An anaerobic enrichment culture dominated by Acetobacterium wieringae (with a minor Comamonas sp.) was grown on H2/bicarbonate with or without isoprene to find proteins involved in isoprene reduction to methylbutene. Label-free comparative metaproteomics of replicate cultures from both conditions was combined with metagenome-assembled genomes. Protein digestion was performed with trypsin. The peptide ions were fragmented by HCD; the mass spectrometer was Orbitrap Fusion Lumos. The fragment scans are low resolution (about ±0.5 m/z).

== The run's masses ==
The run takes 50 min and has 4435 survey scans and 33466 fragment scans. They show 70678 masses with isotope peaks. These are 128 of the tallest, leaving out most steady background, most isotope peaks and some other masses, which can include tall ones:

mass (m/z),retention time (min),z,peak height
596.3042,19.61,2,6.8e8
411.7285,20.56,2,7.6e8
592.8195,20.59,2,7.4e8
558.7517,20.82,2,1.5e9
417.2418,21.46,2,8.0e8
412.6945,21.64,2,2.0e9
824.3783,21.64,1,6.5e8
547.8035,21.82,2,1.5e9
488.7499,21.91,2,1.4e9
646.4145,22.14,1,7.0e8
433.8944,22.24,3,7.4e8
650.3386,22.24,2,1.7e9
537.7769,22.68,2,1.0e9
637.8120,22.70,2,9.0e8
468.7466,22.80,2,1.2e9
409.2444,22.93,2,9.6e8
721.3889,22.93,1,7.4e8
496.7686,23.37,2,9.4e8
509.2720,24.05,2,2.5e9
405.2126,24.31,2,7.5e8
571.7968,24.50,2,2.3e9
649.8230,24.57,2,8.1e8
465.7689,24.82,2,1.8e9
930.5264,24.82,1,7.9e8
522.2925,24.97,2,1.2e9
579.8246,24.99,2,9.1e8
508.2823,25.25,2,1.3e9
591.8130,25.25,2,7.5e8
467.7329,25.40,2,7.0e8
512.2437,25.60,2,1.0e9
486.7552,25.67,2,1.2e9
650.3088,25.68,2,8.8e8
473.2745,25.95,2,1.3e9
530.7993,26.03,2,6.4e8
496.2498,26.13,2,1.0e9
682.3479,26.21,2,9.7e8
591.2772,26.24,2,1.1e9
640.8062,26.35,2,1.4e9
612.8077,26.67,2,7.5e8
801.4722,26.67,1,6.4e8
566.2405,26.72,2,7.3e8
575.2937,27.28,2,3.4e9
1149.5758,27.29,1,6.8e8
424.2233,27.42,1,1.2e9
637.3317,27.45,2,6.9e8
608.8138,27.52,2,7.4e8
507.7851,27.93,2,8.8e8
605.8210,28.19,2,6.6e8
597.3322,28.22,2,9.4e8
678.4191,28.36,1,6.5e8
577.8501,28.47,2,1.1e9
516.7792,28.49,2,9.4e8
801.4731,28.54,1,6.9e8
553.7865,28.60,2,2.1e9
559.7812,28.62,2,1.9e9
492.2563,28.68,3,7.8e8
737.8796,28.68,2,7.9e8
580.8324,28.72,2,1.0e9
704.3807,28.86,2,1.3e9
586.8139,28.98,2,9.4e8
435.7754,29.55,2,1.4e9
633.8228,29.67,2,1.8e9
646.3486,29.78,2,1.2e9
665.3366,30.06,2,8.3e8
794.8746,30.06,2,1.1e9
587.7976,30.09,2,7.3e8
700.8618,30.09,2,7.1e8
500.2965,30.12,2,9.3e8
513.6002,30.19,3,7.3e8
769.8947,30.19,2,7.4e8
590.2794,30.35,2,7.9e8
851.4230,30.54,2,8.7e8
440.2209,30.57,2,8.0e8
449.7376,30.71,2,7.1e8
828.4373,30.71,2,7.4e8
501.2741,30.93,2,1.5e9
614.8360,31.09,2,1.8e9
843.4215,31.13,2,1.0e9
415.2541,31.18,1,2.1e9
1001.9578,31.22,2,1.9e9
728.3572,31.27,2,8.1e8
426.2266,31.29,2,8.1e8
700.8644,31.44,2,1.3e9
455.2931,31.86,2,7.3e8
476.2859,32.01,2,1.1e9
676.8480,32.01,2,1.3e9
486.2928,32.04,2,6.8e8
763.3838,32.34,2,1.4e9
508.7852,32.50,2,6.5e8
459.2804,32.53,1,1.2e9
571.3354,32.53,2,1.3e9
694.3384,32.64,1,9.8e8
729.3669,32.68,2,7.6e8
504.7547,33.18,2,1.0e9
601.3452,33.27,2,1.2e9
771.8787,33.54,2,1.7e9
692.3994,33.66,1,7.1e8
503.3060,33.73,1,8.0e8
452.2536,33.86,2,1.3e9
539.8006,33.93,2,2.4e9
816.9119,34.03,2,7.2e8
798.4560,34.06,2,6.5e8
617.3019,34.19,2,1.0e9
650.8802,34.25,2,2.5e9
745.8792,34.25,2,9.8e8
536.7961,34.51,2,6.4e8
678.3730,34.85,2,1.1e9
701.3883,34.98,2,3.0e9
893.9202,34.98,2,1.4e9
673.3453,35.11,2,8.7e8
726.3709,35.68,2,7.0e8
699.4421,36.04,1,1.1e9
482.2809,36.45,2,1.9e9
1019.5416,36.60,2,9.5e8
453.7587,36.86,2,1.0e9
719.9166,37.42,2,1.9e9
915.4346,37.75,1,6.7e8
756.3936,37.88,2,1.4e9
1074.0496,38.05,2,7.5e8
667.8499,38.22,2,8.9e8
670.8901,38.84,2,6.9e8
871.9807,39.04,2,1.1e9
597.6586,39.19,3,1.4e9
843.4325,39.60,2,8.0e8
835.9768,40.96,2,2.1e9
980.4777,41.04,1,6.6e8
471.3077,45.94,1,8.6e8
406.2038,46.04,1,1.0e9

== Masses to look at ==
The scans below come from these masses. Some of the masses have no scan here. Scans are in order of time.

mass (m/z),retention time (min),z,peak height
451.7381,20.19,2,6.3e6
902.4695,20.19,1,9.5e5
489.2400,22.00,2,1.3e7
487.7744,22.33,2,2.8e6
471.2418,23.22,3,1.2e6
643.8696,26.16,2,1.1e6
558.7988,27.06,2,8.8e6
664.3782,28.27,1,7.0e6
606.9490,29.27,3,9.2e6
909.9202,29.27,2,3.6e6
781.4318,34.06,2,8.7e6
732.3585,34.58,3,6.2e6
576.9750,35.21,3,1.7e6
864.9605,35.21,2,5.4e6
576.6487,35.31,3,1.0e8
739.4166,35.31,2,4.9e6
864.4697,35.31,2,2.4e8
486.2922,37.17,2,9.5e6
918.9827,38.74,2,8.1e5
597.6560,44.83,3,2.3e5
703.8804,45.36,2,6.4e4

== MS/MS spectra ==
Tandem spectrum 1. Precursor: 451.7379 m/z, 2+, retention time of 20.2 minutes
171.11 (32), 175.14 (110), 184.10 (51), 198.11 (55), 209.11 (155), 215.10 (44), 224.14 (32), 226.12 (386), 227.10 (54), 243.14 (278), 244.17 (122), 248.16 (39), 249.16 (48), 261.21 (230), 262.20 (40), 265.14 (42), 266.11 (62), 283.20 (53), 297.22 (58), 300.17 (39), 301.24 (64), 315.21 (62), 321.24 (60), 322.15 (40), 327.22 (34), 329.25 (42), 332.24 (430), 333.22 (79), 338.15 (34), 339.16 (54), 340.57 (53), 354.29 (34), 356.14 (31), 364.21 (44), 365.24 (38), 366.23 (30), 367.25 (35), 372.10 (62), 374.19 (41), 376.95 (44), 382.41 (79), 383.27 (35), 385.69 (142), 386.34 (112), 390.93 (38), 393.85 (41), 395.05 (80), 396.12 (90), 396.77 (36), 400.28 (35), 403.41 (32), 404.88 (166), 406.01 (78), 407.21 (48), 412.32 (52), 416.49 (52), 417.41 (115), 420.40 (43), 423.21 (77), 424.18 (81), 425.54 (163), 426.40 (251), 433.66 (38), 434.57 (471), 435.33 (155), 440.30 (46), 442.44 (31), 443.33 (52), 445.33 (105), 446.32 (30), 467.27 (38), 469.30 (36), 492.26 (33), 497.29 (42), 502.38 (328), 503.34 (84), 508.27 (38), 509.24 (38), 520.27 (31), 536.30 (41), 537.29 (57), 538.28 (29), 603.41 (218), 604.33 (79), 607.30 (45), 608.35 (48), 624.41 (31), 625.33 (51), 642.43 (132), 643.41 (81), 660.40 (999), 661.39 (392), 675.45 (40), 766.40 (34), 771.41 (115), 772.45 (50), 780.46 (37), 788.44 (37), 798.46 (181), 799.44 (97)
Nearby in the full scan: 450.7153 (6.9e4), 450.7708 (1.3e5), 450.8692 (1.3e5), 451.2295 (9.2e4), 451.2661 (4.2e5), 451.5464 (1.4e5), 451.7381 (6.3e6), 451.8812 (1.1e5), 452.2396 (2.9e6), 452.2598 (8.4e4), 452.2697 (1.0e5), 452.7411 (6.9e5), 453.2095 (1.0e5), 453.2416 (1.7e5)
Suggested sequence: NQGTGIANK [0.99]
Peak labels: b2-17 (226.12) | b2 (243.14) | y2 (261.21) | b3-17 (283.20) | b3 (300.17) | y3-17 (315.21) | y3 (332.24) | y4 (445.33) | y4 13C (446.32) | y5 (502.38) | y5 13C (503.34) | y6 (603.41) | y6 13C (604.33) | b7-17 (625.33) | b7 or y7-18 (642.43) | y7 (660.40) | y7 13C (661.39) | y8-17 (771.41) | y8-17 13C (772.45) | y8 (788.44)

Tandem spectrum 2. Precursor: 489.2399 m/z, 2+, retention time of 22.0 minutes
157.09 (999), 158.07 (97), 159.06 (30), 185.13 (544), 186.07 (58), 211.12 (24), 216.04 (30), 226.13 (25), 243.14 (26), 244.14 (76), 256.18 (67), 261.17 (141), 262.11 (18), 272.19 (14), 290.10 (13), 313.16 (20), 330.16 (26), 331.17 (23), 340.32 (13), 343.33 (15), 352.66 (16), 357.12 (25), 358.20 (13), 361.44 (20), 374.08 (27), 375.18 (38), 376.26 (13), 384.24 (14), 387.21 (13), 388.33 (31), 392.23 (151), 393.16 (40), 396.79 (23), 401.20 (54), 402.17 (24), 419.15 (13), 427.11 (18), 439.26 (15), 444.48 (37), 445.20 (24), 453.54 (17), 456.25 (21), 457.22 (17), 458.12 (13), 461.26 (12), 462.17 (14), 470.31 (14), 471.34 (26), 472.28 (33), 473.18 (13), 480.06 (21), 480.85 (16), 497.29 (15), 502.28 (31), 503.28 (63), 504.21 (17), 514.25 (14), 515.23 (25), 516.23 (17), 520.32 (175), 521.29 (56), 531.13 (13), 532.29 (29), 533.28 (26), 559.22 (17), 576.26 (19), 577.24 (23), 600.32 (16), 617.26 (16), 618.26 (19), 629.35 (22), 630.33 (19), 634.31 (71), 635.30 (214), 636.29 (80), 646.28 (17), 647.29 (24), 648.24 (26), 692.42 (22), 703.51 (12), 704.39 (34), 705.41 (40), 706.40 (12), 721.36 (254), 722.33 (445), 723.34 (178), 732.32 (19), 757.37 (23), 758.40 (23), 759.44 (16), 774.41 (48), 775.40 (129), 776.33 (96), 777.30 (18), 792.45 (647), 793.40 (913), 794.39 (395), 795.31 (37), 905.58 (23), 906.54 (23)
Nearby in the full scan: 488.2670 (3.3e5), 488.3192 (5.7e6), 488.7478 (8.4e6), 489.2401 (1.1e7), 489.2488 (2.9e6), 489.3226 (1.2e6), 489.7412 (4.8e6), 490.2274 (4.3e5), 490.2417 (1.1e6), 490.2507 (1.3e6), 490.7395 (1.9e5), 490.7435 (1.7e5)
Suggested sequence: ALASNQ(deam)MNK [0.50]; ALASN(deam)QMNK [0.45]; ALASNQMN(deam)K [0.05]
Same sequence; the site is what is uncertain.
Peak labels (first sequence): a2 (157.09) | b2 (185.13) | y2-18 (243.14) | y2-17 (244.14) | b3 (256.18) | y2 (261.17) | y3-17 (375.18) | y3-17 13C (376.26) | y3 (392.23) | y3 13C (393.16) | y4-18 (503.28) | y5 (635.30) | y5 13C (636.29) | y6-18 (704.39) | y6 (722.33) | y6 13C (723.34) | y7-18 (775.40) | y7 (793.40) | y7 13C (794.39) | y8 (906.54)

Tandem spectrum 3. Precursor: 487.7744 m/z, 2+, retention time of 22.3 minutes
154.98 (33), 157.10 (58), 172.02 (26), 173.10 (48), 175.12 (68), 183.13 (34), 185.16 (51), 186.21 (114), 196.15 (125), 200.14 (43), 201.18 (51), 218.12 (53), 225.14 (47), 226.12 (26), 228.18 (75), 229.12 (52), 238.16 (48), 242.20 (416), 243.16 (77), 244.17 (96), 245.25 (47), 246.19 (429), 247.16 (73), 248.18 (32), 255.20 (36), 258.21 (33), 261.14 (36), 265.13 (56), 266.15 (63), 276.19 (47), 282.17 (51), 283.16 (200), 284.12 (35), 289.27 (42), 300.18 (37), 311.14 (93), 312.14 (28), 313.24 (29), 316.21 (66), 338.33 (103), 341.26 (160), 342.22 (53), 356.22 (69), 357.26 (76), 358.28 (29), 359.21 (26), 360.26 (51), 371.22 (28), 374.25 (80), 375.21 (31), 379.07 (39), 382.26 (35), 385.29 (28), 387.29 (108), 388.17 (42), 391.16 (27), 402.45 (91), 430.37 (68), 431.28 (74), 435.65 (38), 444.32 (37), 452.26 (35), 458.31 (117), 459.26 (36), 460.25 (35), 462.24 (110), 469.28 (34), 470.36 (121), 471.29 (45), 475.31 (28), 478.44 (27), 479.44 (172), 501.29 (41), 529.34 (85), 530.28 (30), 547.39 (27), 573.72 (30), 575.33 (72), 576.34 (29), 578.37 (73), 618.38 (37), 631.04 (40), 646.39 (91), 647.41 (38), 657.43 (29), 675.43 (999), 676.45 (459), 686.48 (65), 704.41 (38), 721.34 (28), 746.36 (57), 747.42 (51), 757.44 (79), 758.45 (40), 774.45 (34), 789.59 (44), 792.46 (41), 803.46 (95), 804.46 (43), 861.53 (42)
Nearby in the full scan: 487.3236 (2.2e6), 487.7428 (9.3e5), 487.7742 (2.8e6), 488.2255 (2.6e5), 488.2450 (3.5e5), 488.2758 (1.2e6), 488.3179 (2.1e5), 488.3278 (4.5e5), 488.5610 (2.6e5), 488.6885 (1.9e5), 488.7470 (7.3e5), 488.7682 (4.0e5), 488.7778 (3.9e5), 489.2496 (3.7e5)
Suggested sequence: NGKPFAAAAK [0.99]
Peak labels: b2-17 (154.98) | b2 (172.02) | y2 (218.12) | b3-18 (282.17) | b3-17 (283.16) | y3 (289.27) | b3 (300.18) | y7^2 (338.33) | y4 (360.26) | y8^2 (402.45) | y6 (578.37) | y7 (675.43) | y7 13C (676.45) | b7 (686.48) | b8 (757.44) | b8 13C (758.45) | y8 (803.46) | y8 13C (804.46)

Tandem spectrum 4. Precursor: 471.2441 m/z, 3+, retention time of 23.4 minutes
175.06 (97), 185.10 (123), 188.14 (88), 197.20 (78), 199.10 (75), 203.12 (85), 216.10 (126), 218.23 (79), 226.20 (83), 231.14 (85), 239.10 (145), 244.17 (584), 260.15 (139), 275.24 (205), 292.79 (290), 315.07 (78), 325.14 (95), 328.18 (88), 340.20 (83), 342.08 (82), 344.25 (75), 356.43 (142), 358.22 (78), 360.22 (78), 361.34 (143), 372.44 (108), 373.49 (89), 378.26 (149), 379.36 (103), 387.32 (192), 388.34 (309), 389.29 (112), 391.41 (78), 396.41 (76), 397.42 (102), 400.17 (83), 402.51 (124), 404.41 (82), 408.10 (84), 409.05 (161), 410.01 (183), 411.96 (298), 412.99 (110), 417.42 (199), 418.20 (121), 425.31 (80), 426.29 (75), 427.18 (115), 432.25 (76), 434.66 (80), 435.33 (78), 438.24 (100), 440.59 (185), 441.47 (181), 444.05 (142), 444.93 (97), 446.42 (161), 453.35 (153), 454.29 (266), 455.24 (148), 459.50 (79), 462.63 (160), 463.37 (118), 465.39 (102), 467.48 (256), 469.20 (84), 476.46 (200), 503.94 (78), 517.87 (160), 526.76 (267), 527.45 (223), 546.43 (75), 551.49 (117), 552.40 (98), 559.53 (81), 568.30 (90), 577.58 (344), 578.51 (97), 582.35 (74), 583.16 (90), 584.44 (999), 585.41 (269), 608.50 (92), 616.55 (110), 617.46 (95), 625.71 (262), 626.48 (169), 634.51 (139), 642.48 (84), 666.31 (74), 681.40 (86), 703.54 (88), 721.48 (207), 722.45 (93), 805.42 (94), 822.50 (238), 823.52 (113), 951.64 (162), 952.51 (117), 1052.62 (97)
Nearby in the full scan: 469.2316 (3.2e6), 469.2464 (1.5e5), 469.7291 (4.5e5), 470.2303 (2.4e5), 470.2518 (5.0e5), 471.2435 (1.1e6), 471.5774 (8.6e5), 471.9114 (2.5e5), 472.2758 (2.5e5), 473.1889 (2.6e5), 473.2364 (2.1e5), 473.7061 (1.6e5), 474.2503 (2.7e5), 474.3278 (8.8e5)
Suggested sequence: GSNTTETHPVIGAK [0.99]
Peak labels: y2 (218.23) | y5^2 (244.17) | y3 (275.24) | b4 (360.22) | y7^2 (361.34) | y4 (388.34) | y4 13C (389.29) | y8^2 (411.96) | b9^2 (463.37) | y9^2 (476.46) | b10-18^2 (503.94) | y10^2 (526.76) | y11^2 (577.58) | y6 (584.44) | y6 13C (585.41) | y12^2 (634.51) | y7 (721.48) | y7 13C (722.45) | y8 (822.50) | y8 13C (823.52) | y9 (951.64) | y9 13C (952.51) | y10 (1052.62)

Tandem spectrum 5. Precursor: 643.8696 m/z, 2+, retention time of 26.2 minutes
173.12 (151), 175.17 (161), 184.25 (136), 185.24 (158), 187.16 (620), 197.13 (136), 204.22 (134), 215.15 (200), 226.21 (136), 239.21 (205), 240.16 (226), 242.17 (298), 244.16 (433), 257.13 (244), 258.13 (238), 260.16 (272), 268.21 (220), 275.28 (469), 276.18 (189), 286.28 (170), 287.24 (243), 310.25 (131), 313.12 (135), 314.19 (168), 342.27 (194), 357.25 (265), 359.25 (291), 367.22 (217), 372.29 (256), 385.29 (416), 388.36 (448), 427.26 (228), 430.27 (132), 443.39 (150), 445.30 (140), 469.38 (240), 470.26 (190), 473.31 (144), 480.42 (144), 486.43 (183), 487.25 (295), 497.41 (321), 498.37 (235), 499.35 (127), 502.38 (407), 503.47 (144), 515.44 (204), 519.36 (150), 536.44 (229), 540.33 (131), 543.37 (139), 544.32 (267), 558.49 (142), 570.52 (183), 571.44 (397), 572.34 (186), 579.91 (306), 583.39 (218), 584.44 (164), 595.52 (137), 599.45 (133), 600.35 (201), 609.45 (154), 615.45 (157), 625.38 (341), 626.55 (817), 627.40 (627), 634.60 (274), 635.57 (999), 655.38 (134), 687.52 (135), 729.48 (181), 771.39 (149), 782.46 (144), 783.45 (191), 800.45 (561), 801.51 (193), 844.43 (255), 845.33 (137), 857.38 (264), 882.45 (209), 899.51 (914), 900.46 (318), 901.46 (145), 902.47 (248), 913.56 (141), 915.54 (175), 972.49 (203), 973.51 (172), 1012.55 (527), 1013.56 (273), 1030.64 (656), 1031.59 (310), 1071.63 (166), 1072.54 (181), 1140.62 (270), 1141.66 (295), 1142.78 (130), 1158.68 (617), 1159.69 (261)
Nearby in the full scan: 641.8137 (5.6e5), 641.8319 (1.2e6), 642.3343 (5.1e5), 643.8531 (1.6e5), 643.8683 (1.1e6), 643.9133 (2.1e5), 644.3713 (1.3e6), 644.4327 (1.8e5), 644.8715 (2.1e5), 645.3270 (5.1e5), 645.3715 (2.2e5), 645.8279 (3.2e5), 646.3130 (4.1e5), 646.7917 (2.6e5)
Suggested sequence: KQDDIEAVIKK [0.99]
Peak labels: b2-18 (239.21) | b2-17 (240.16) | b2 (257.13) | y2 (275.28) | b3 (372.29) | y3 (388.36) | b4 (487.25) | y5 (558.49) | y10^2 (579.91) | b5 (600.35) | y6 (687.52) | b6 (729.48) | b7-18 (782.46) | b7 or y7 (800.45) | b8-17 (882.45) | b8 (899.51) | b8 13C (900.46) | y8 (915.54) | b9 (1012.55) | y9 (1030.64) | y9 13C (1031.59) | b10 (1140.62) | y10-17 (1141.66) | y10-17 13C (1142.78) | y10 (1158.68) | y10 13C (1159.69)

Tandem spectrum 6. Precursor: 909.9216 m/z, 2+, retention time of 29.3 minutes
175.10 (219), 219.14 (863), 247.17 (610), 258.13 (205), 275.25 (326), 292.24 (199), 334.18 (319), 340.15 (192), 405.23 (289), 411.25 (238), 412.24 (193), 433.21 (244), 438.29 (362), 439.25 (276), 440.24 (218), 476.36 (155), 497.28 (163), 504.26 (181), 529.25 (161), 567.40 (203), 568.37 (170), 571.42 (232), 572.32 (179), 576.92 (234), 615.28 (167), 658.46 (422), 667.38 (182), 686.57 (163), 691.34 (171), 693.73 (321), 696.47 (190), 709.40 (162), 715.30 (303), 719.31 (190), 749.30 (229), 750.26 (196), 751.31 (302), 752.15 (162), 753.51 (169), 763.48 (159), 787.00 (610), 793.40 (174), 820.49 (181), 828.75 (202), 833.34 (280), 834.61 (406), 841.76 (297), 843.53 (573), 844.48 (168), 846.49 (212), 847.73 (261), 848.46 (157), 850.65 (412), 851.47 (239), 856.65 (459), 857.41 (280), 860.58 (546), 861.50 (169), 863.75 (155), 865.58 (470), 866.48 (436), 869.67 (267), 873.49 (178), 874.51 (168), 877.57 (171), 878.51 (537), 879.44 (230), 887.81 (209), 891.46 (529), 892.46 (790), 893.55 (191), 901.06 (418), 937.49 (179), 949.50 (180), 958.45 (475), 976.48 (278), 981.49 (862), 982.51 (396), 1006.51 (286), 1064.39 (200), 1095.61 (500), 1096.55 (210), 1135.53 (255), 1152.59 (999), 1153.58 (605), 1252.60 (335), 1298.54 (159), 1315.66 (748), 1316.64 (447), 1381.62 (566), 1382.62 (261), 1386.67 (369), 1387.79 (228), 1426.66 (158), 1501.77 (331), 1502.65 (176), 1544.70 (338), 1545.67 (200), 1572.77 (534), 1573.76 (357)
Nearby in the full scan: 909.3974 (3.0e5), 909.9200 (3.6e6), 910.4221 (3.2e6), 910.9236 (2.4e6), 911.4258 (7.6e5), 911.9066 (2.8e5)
Suggested sequence: VFADAYGHDFEEYKK [0.99]
Peak labels: a2 (219.14) | b2 (247.17) | y2 (275.25) | a4 (405.23) | b4 (433.21) | y3 (438.29) | a5 (476.36) | b5 (504.26) | y4 (567.40) | y9^2 (576.92) | y10^2 (658.46) | b6 (667.38) | b12^2 (691.34) | y5 (696.47) | y12^2 (751.31) | y13^2 (787.00) | y6 (843.53) | y6 13C (844.48) | y14^2 (860.58) | precursor-18^2 (901.06) | y7 (958.45) | b9 (976.48) | y8 (1095.61) | y8 13C (1096.55) | y9-17 (1135.53) | y9 (1152.59) | y9 13C (1153.58) | b11 (1252.60) | y10 (1315.66) | y10 13C (1316.64) | b12 (1381.62) | b12 13C (1382.62) | y11 (1386.67) | y11 13C (1387.79) | y12 (1501.77) | y12 13C (1502.65) | b13 (1544.70) | b13 13C (1545.67) | y13 (1572.77) | y13 13C (1573.76)

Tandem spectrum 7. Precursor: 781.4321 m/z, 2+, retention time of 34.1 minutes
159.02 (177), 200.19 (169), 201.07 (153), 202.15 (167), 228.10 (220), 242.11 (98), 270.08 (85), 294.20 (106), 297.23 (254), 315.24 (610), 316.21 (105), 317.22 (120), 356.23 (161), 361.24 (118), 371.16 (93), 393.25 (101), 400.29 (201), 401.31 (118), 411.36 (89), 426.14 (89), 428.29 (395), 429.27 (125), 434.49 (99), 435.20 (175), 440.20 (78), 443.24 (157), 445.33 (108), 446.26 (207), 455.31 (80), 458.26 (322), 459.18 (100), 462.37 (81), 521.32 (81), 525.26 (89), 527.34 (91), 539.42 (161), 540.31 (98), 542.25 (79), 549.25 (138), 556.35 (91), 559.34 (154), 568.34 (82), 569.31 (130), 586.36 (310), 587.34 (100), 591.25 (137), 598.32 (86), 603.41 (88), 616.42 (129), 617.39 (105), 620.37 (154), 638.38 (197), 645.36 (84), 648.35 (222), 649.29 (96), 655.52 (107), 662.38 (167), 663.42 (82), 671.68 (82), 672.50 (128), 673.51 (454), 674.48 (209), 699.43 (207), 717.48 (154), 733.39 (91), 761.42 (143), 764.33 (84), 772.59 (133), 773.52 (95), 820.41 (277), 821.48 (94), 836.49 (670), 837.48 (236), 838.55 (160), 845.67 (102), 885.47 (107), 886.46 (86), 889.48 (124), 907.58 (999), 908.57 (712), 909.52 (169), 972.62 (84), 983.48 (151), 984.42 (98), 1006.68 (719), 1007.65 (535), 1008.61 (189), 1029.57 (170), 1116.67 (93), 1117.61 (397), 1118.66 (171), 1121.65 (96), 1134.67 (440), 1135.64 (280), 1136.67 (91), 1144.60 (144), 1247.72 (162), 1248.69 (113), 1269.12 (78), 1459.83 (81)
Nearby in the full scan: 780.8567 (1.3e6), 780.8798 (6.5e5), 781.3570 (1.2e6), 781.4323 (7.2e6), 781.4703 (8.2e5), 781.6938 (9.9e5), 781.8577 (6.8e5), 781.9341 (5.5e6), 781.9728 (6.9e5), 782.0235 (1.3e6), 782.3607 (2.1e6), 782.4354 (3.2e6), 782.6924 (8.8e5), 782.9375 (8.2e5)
Suggested sequence: ISNLQVAYGGIEAVK [0.99]
Peak labels: b3-18 (297.23) | b3 (315.24) | y3 (317.22) | a4 (400.29) | b4-17 (411.36) | b4 (428.29) | y4 (446.26) | b5-17 (539.42) | y5-17 (542.25) | b5 (556.35) | y5 (559.34) | y6 (616.42) | b6-17 (638.38) | b6 (655.52) | y7 (673.51) | y7 13C (674.48) | precursor-18^2 (772.59) | y8 (836.49) | y8 13C (837.48) | b8 (889.48) | y9 (907.58) | y9 13C (908.57) | y10 (1006.68) | y10 13C (1007.65) | b11 (1116.67) | y11-17 (1117.61) | y11-17 13C (1118.66) | y11 (1134.67) | y11 13C (1135.64) | y12 (1247.72) | y12 13C (1248.69)

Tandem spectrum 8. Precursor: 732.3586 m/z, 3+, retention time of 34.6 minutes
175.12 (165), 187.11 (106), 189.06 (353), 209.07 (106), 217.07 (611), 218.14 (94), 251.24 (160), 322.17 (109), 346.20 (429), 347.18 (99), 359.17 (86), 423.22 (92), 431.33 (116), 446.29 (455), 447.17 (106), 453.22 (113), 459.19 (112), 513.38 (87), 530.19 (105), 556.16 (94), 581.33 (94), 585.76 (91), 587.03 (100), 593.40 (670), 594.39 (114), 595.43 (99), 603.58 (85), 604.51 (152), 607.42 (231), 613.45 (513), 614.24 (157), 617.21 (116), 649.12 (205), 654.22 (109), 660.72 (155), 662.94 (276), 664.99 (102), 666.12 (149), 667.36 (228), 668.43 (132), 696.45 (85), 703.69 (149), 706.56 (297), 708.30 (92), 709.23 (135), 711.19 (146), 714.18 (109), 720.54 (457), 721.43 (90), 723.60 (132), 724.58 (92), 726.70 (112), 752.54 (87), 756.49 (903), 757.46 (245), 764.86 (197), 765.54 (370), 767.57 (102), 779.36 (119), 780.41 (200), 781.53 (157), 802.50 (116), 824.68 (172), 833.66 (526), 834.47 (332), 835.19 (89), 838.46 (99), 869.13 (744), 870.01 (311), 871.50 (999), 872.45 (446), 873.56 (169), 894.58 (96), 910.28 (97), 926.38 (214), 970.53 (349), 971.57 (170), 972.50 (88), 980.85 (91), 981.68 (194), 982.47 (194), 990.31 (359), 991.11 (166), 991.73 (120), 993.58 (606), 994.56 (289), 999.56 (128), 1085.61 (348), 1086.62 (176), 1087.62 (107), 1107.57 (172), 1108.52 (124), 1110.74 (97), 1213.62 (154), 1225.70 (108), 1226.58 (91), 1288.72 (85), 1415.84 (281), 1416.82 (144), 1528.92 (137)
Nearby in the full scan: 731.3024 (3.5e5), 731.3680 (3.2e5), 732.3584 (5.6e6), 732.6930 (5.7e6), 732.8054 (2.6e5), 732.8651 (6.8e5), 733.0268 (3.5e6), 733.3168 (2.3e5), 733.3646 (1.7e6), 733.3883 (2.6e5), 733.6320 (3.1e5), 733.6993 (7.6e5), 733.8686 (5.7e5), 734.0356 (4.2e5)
Suggested sequence: SEELAHLSDKDVDYFSALR [0.99]
Peak labels: y1 (175.12) | a2 (189.06) | b2 (217.07) | b3 (346.20) | y3 (359.17) | y4 (446.29) | y4 13C (447.17) | b4 (459.19) | b10^2 or y14^3 (556.16) | y5 (593.40) | y5 13C (594.39) | b11-18^2 (604.51) | y10^2 (607.42) | b11^2 (613.45) | b12^2 (662.94) | y11^2 (664.99) | b6 (667.36) | b13^2 (720.54) | precursor-18^3 (726.70) | y6 (756.49) | y6 13C (757.46) | y13^2 (764.86) | b7 (780.41) | y14^2 (833.66) | y15^2 (869.13) | y7 (871.50) | y7 13C (872.45) | y8 (970.53) | y8 13C (971.57) | b9 (982.47) | y17^2 (990.31) | y9 (1085.61) | y9 13C (1086.62) | b10 (1110.74) | y10 (1213.62) | b11 (1225.70) | b11 13C (1226.58) | y12 (1415.84) | y12 13C (1416.82) | y13 (1528.92)

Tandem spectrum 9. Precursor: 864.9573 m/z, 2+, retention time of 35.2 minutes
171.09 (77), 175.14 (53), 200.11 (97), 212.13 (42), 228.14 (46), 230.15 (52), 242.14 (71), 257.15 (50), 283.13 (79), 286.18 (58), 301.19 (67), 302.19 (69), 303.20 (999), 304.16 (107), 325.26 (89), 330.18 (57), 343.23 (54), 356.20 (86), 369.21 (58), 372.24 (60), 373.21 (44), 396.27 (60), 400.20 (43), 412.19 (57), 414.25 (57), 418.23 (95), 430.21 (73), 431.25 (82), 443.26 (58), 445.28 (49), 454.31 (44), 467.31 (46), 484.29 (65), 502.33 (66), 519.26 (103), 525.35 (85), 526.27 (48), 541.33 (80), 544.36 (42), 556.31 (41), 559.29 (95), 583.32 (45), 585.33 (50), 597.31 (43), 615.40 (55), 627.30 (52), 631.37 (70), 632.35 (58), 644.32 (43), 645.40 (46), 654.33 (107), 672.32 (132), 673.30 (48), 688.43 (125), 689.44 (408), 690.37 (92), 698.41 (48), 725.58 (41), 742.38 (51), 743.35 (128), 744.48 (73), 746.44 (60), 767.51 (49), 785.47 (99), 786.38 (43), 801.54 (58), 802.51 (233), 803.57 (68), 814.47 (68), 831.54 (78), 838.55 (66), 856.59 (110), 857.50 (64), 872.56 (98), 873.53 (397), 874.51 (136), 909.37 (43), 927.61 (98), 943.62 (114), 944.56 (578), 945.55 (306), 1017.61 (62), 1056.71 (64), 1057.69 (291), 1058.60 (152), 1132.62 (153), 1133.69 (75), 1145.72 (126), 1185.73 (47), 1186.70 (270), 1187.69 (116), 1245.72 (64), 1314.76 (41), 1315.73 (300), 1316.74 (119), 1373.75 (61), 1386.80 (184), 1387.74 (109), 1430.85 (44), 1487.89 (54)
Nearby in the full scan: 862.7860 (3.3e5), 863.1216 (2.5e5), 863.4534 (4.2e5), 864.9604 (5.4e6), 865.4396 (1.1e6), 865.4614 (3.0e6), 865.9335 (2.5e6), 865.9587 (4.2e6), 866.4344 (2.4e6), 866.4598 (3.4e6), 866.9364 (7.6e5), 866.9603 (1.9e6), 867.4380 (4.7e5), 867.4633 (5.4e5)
Suggested sequence: IGATAEEIAAIGITN(deam)QR [0.95]
Peak labels: b2 (171.09) | y1 (175.14) | b3 (242.14) | y2-17 (286.18) | y2 (303.20) | b4-18 (325.26) | b4 (343.23) | b5-18 (396.27) | y3-18 (400.20) | b5 (414.25) | y3 (418.23) | y4-17 (502.33) | y4 (519.26) | b6-18 (525.35) | y5-17 (615.40) | y5 (632.35) | a7 (644.32) | b7-18 (654.33) | b7 (672.32) | b7 13C (673.30) | y6 (689.44) | y6 13C (690.37) | b8-18 (767.51) | b8 (785.47) | b8 13C (786.38) | y7 (802.51) | y7 13C (803.57) | b9-18 (838.55) | y8 (873.53) | y8 13C (874.51) | b10 (927.61) | y9 (944.56) | y9 13C (945.55) | y10 (1057.69) | y10 13C (1058.60) | y11 (1186.70) | y11 13C (1187.69) | y12 (1315.73) | y12 13C (1316.74) | y13 (1386.80) | y13 13C (1387.74) | y14 (1487.89)

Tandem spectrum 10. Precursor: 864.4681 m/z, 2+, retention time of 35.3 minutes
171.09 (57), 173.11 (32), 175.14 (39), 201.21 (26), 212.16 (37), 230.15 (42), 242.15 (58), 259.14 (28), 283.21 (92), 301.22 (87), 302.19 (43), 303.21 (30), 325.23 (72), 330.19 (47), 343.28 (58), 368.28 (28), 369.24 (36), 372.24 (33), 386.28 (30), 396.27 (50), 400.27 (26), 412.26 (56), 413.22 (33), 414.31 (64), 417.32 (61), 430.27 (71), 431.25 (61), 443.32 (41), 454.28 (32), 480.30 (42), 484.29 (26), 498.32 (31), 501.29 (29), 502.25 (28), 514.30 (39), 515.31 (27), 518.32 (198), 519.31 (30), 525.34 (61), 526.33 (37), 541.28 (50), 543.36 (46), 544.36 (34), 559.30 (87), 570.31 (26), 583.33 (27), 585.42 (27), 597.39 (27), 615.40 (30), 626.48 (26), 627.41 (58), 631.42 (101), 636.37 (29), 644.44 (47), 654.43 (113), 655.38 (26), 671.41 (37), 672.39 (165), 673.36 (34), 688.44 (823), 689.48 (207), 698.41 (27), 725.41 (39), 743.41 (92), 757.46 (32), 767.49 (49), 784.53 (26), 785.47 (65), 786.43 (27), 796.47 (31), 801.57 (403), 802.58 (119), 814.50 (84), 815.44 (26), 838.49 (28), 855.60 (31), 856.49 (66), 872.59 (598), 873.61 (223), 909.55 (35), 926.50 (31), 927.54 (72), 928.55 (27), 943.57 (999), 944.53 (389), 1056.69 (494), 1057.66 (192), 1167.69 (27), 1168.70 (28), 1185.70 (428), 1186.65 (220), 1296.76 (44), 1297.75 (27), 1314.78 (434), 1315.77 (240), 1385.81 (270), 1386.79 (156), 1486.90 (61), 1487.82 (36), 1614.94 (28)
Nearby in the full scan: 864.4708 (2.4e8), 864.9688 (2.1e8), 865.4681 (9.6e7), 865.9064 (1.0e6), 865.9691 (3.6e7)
Relative to scan 9, the neutral mass is about 0.98 Da lighter. The peaks in common include scan 9's b3, b4, b5, b7, b8, b10, y1 and y2.
Suggested sequence: IGATAEEIAAIGITNQR [0.99]
Peak labels: b2 (171.09) | y1 (175.14) | b3 (242.15) | y2 (303.21) | b4-18 (325.23) | b4 (343.28) | a5 (386.28) | b5-18 (396.27) | y3-17 (400.27) | b5 (414.31) | y3 (417.32) | y4-17 (501.29) | y4 (518.32) | y4 13C (519.31) | b6-18 (525.34) | b6 (543.36) | y5 (631.42) | a7 (644.44) | b7-18 (654.43) | y6-17 (671.41) | b7 (672.39) | b7 13C (673.36) | y6 (688.44) | y6 13C (689.48) | a8 (757.46) | b8-18 (767.49) | y7-17 (784.53) | b8 (785.47) | b8 13C (786.43) | y7 (801.57) | y7 13C (802.58) | b9-18 (838.49) | b9 (856.49) | y8 (872.59) | y8 13C (873.61) | b10-18 (909.55) | y9-17 (926.50) | b10 (927.54) | b10 13C (928.55) | y9 (943.57) | y9 13C (944.53) | y10 (1056.69) | y10 13C (1057.66) | y11-18 (1167.69) | y11-17 (1168.70) | y11 (1185.70) | y11 13C (1186.65) | y12-18 (1296.76) | y12 (1314.78) | y12 13C (1315.77) | y13 (1385.81) | y13 13C (1386.79) | y14 (1486.90) | y14 13C (1487.82) | y16 (1614.94)

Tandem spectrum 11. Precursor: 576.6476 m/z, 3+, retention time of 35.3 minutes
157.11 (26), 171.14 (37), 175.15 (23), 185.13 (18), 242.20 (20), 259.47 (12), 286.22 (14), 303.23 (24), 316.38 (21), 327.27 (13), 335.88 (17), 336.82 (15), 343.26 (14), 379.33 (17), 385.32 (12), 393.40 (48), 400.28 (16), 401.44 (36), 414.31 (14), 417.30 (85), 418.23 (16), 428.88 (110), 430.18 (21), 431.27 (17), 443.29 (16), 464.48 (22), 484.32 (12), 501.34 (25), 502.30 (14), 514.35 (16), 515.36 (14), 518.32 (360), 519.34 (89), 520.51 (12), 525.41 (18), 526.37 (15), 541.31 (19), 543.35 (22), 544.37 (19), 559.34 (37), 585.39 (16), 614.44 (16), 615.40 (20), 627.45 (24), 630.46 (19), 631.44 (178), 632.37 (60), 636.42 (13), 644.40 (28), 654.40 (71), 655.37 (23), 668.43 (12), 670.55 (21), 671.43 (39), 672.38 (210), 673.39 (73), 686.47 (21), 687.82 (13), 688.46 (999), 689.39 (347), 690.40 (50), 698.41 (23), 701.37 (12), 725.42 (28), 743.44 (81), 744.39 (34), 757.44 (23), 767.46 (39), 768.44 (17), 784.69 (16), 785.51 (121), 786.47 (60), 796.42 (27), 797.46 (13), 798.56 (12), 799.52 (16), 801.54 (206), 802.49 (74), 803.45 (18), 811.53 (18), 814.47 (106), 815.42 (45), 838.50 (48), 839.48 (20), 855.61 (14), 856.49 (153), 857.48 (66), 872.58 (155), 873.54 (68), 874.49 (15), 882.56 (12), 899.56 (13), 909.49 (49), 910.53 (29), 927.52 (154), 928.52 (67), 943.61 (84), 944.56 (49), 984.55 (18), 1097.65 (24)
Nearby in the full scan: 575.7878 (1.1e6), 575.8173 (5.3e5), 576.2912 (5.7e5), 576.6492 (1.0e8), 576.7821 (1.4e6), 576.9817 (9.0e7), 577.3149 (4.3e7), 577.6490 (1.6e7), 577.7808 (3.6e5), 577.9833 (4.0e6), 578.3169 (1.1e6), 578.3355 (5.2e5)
The same neutral mass as scan 10, at another charge and at about the same time. Shared peaks include that scan's y2, y3, y4, y5, y6, y7, y8 and y9.
Suggested sequence: IGATAEEIAAIGITNQR [0.99]
Peak labels: b2 (171.14) | y1 (175.15) | b3 (242.20) | y2 (303.23) | y5^2 (316.38) | b8^2 (393.40) | y7^2 (401.44) | y3 (417.30) | y3 13C (418.23) | b9^2 (428.88) | y4-17 (501.34) | y4 (518.32) | y4 13C (519.34) | b6 (543.35) | y5 (631.44) | y5 13C (632.37) | a7 (644.40) | b7-18 (654.40) | b7-18 13C (655.37) | y6-17 (671.43) | b7 (672.38) | b7 13C (673.39) | y6 (688.46) | y6 13C (689.39) | b8-18 (767.46) | b8-18 13C (768.44) | b8 (785.51) | b8 13C (786.47) | y7 (801.54) | y7 13C (802.49) | b9-18 (838.50) | b9-18 13C (839.48) | b9 (856.49) | b9 13C (857.48) | y8 (872.58) | y8 13C (873.54) | b10 (927.52) | b10 13C (928.52) | y9 (943.61) | y9 13C (944.56) | b12 (1097.65)

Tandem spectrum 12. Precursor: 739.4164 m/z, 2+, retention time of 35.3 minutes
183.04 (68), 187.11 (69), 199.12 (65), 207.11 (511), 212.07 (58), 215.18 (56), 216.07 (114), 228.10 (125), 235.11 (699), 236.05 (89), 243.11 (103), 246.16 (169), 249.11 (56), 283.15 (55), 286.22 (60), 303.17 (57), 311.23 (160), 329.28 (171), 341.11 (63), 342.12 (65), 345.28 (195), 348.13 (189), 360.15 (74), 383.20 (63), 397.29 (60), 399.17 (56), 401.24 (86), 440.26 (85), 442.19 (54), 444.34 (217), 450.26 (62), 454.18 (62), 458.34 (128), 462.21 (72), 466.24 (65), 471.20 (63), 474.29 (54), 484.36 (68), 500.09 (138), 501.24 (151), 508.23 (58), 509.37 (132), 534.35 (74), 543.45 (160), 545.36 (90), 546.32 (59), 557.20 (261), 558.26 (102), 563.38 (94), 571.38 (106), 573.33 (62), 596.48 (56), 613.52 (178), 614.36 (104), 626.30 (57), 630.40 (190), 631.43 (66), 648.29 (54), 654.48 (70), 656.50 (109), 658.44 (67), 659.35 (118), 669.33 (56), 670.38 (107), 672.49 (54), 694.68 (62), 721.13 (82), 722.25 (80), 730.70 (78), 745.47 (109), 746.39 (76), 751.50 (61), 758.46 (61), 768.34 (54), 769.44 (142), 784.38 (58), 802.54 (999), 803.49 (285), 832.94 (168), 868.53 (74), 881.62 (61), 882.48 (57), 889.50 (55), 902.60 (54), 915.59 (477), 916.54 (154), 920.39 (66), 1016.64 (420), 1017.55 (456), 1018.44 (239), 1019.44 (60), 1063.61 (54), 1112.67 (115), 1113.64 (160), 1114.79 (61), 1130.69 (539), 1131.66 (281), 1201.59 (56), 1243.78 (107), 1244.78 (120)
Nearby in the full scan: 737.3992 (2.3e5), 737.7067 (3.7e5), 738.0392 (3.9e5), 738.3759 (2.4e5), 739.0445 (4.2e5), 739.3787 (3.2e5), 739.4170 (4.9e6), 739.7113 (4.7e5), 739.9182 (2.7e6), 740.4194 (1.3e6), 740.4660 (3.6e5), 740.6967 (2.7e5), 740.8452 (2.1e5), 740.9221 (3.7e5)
Suggested sequence: AYLNTLGDSVVVVK [0.99]
Peak labels: a2 (207.11) | y2-18 (228.10) | b2 (235.11) | y2 (246.16) | y3 (345.28) | b3 (348.13) | y4 (444.34) | y9^2 (458.34) | b4 (462.21) | y5 (543.45) | b5-18 (545.36) | b5 (563.38) | y6 (630.40) | y6 13C (631.43) | b6-18 (658.44) | b6-17 (659.35) | y7 (745.47) | y8 (802.54) | y8 13C (803.49) | y9 (915.59) | y9 13C (916.54) | y10 (1016.64) | b10-17 (1017.55) | b10-17 13C (1018.44) | y11-18 (1112.67) | y11-17 (1113.64) | y11-17 13C (1114.79) | y11 (1130.69) | y11 13C (1131.66) | y12 (1243.78)

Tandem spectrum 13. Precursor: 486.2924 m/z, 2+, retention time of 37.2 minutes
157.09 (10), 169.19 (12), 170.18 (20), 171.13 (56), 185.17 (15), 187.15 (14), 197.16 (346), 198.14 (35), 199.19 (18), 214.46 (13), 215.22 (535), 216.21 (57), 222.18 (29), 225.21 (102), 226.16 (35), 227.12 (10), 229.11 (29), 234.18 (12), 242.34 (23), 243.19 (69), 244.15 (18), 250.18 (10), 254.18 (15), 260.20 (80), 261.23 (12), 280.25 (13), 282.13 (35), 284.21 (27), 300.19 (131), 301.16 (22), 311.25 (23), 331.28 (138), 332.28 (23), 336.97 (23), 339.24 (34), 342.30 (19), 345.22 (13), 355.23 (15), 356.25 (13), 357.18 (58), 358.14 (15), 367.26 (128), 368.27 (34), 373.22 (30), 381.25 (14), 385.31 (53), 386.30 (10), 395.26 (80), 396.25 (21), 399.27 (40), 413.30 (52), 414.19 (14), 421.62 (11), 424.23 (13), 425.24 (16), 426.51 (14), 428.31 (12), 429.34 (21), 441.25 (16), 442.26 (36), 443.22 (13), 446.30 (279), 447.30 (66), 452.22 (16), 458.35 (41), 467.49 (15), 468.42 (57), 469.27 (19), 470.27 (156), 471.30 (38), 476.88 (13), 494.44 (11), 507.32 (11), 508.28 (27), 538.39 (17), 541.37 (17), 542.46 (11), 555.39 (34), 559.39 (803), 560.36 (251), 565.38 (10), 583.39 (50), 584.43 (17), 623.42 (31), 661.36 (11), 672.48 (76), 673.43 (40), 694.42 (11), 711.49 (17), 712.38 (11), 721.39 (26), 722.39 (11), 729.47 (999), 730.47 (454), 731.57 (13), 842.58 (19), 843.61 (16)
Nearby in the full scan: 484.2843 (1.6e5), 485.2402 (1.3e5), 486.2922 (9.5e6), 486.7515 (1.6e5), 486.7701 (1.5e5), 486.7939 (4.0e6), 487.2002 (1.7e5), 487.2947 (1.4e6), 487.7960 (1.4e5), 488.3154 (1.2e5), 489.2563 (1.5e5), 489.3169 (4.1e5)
Suggested sequence: EIGLLDAIK [0.99]
Peak labels: a2 (215.22) | b2-18 (225.21) | y2 (260.20) | b3-18 (282.13) | b3 (300.19) | y3 (331.28) | a4 (385.31) | b4-18 (395.26) | b4-18 13C (396.25) | b4 (413.30) | b4 13C (414.19) | y4-17 (429.34) | y4 (446.30) | y4 13C (447.30) | b5-18 (508.28) | y5 (559.39) | y5 13C (560.36) | b6-18 (623.42) | y6 (672.48) | y6 13C (673.43) | y7 (729.47) | y7 13C (730.47)

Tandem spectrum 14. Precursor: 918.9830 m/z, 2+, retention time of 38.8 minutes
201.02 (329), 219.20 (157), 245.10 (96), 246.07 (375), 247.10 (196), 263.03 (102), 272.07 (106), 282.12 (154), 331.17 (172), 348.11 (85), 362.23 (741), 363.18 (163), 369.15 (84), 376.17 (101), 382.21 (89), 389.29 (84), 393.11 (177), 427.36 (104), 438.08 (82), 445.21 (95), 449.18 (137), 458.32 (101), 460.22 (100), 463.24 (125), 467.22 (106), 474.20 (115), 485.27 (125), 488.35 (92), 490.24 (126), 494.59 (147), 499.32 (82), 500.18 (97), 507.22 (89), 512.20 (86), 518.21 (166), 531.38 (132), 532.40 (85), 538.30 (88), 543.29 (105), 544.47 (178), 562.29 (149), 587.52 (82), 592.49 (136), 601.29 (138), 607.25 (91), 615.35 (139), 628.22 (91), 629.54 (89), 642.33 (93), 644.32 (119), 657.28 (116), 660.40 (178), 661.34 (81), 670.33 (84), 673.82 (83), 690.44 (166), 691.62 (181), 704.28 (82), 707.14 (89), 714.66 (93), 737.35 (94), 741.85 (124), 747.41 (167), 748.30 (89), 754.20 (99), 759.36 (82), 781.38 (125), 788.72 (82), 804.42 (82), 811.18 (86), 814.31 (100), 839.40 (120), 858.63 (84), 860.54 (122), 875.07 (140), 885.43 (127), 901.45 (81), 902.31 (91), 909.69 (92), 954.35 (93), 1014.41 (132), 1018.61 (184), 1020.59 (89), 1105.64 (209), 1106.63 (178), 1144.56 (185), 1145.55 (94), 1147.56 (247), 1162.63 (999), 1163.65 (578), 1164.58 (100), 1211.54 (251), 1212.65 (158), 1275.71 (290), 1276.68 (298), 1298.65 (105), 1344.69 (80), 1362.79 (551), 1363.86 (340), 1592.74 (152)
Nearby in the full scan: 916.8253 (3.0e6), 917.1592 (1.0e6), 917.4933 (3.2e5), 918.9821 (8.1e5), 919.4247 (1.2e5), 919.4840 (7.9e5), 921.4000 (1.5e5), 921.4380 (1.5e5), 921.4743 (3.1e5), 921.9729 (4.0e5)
Suggested sequence: VFDISIGSTGLSEAEALK [0.99]
Peak labels: a2 (219.20) | y3 (331.17) | b3 (362.23) | b3 13C (363.18) | y4 (460.22) | y5 (531.38) | b5 (562.29) | y6 (660.40) | y6 13C (661.34) | y7 (747.41) | y7 13C (748.30) | y8 (860.54) | y10 (1018.61) | y11 (1105.64) | y11 13C (1106.63) | y12 (1162.63) | y12 13C (1163.65) | y13 (1275.71) | y14-18 (1344.69) | y14 (1362.79) | y14 13C (1363.86)

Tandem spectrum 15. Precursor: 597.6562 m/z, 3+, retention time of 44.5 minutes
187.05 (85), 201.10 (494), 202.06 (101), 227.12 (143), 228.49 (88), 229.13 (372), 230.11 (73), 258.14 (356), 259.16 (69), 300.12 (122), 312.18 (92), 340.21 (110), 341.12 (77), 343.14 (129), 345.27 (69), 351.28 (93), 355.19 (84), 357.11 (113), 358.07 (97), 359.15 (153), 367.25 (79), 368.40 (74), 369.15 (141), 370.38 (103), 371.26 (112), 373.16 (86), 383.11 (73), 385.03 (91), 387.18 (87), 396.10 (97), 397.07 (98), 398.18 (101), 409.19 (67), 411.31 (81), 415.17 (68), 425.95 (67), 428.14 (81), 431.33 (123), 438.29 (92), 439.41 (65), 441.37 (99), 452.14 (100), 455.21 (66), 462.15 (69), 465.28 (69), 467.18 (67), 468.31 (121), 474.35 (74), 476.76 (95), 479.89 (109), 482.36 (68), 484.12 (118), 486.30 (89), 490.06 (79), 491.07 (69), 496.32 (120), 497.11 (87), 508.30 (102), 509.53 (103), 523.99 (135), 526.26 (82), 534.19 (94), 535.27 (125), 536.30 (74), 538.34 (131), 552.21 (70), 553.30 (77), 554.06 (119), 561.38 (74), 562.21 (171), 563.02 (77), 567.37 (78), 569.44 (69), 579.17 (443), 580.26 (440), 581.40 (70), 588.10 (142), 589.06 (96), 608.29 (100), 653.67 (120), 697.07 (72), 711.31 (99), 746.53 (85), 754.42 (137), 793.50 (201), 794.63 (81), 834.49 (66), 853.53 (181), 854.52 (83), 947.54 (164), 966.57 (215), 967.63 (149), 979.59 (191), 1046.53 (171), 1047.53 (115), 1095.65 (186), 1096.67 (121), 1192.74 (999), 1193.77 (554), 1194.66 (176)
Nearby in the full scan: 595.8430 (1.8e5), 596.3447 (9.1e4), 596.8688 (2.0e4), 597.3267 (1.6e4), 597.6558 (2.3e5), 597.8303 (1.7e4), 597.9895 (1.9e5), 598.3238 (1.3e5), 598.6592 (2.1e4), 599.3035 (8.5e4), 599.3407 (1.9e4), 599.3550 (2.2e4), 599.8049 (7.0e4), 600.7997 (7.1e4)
Suggested sequence: VEAADIPELVEEHLVK [0.99]
Peak labels: a2 (201.10) | b2 (229.13) | b3 (300.12) | y3 (359.15) | b4 (371.26) | y8^2 (484.12) | b5 (486.30) | y4 (496.32) | y11^2 (653.67) | y13^2 (746.53) | y6 (754.42) | y7 (853.53) | y7 13C (854.52) | y8 (966.57) | y8 13C (967.63) | y9 (1095.65) | y9 13C (1096.67) | y10 (1192.74) | y10 13C (1193.77)

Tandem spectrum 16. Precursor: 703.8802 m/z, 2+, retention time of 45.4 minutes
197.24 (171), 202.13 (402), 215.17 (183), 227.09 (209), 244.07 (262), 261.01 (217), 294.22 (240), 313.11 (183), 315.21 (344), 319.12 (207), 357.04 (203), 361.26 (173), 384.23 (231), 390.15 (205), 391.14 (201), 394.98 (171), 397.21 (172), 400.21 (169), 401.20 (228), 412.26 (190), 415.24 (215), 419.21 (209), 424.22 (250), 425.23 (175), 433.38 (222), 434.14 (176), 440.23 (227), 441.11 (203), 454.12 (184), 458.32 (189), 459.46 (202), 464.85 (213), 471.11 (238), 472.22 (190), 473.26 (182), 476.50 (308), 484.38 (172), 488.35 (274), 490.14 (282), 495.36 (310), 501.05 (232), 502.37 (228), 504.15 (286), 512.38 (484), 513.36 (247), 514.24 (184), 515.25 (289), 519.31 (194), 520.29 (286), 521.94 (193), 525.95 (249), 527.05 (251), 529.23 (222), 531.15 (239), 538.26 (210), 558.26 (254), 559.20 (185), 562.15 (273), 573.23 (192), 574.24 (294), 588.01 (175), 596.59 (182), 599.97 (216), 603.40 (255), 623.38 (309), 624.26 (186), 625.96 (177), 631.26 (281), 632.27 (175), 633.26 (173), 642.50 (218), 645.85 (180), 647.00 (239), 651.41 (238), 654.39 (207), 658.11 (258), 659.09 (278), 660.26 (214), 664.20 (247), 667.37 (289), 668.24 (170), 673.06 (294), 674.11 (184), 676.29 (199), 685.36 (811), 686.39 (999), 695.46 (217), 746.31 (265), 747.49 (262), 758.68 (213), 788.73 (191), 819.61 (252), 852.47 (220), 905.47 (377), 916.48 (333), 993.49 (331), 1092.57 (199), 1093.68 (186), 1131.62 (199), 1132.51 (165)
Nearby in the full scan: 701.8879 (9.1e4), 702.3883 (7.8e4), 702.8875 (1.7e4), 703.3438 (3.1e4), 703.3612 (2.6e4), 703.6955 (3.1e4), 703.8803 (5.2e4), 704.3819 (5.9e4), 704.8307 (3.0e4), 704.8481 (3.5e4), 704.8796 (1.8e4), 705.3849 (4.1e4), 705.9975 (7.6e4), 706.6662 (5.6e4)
Suggested sequence: unknown

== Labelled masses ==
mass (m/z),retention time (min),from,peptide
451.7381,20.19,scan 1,NQGTGIANK
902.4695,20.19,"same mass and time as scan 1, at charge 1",NQGTGIANK
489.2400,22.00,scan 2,ALASNQ(deam)MNK (site uncertain)
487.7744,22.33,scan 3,NGKPFAAAAK
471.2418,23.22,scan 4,GSNTTETHPVIGAK
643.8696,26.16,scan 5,KQDDIEAVIKK
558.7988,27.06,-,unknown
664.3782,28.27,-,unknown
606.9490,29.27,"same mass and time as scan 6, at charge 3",VFADAYGHDFEEYKK
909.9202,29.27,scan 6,VFADAYGHDFEEYKK
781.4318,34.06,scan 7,ISNLQVAYGGIEAVK
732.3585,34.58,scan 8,SEELAHLSDKDVDYFSALR
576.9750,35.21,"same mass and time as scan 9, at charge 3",IGATAEEIAAIGITN(deam)QR
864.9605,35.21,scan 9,IGATAEEIAAIGITN(deam)QR
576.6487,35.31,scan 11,IGATAEEIAAIGITNQR
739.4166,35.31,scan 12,AYLNTLGDSVVVVK
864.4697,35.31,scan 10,IGATAEEIAAIGITNQR
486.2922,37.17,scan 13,EIGLLDAIK
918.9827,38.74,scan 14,VFDISIGSTGLSEAEALK
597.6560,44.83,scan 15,VEAADIPELVEEHLVK
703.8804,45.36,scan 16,unknown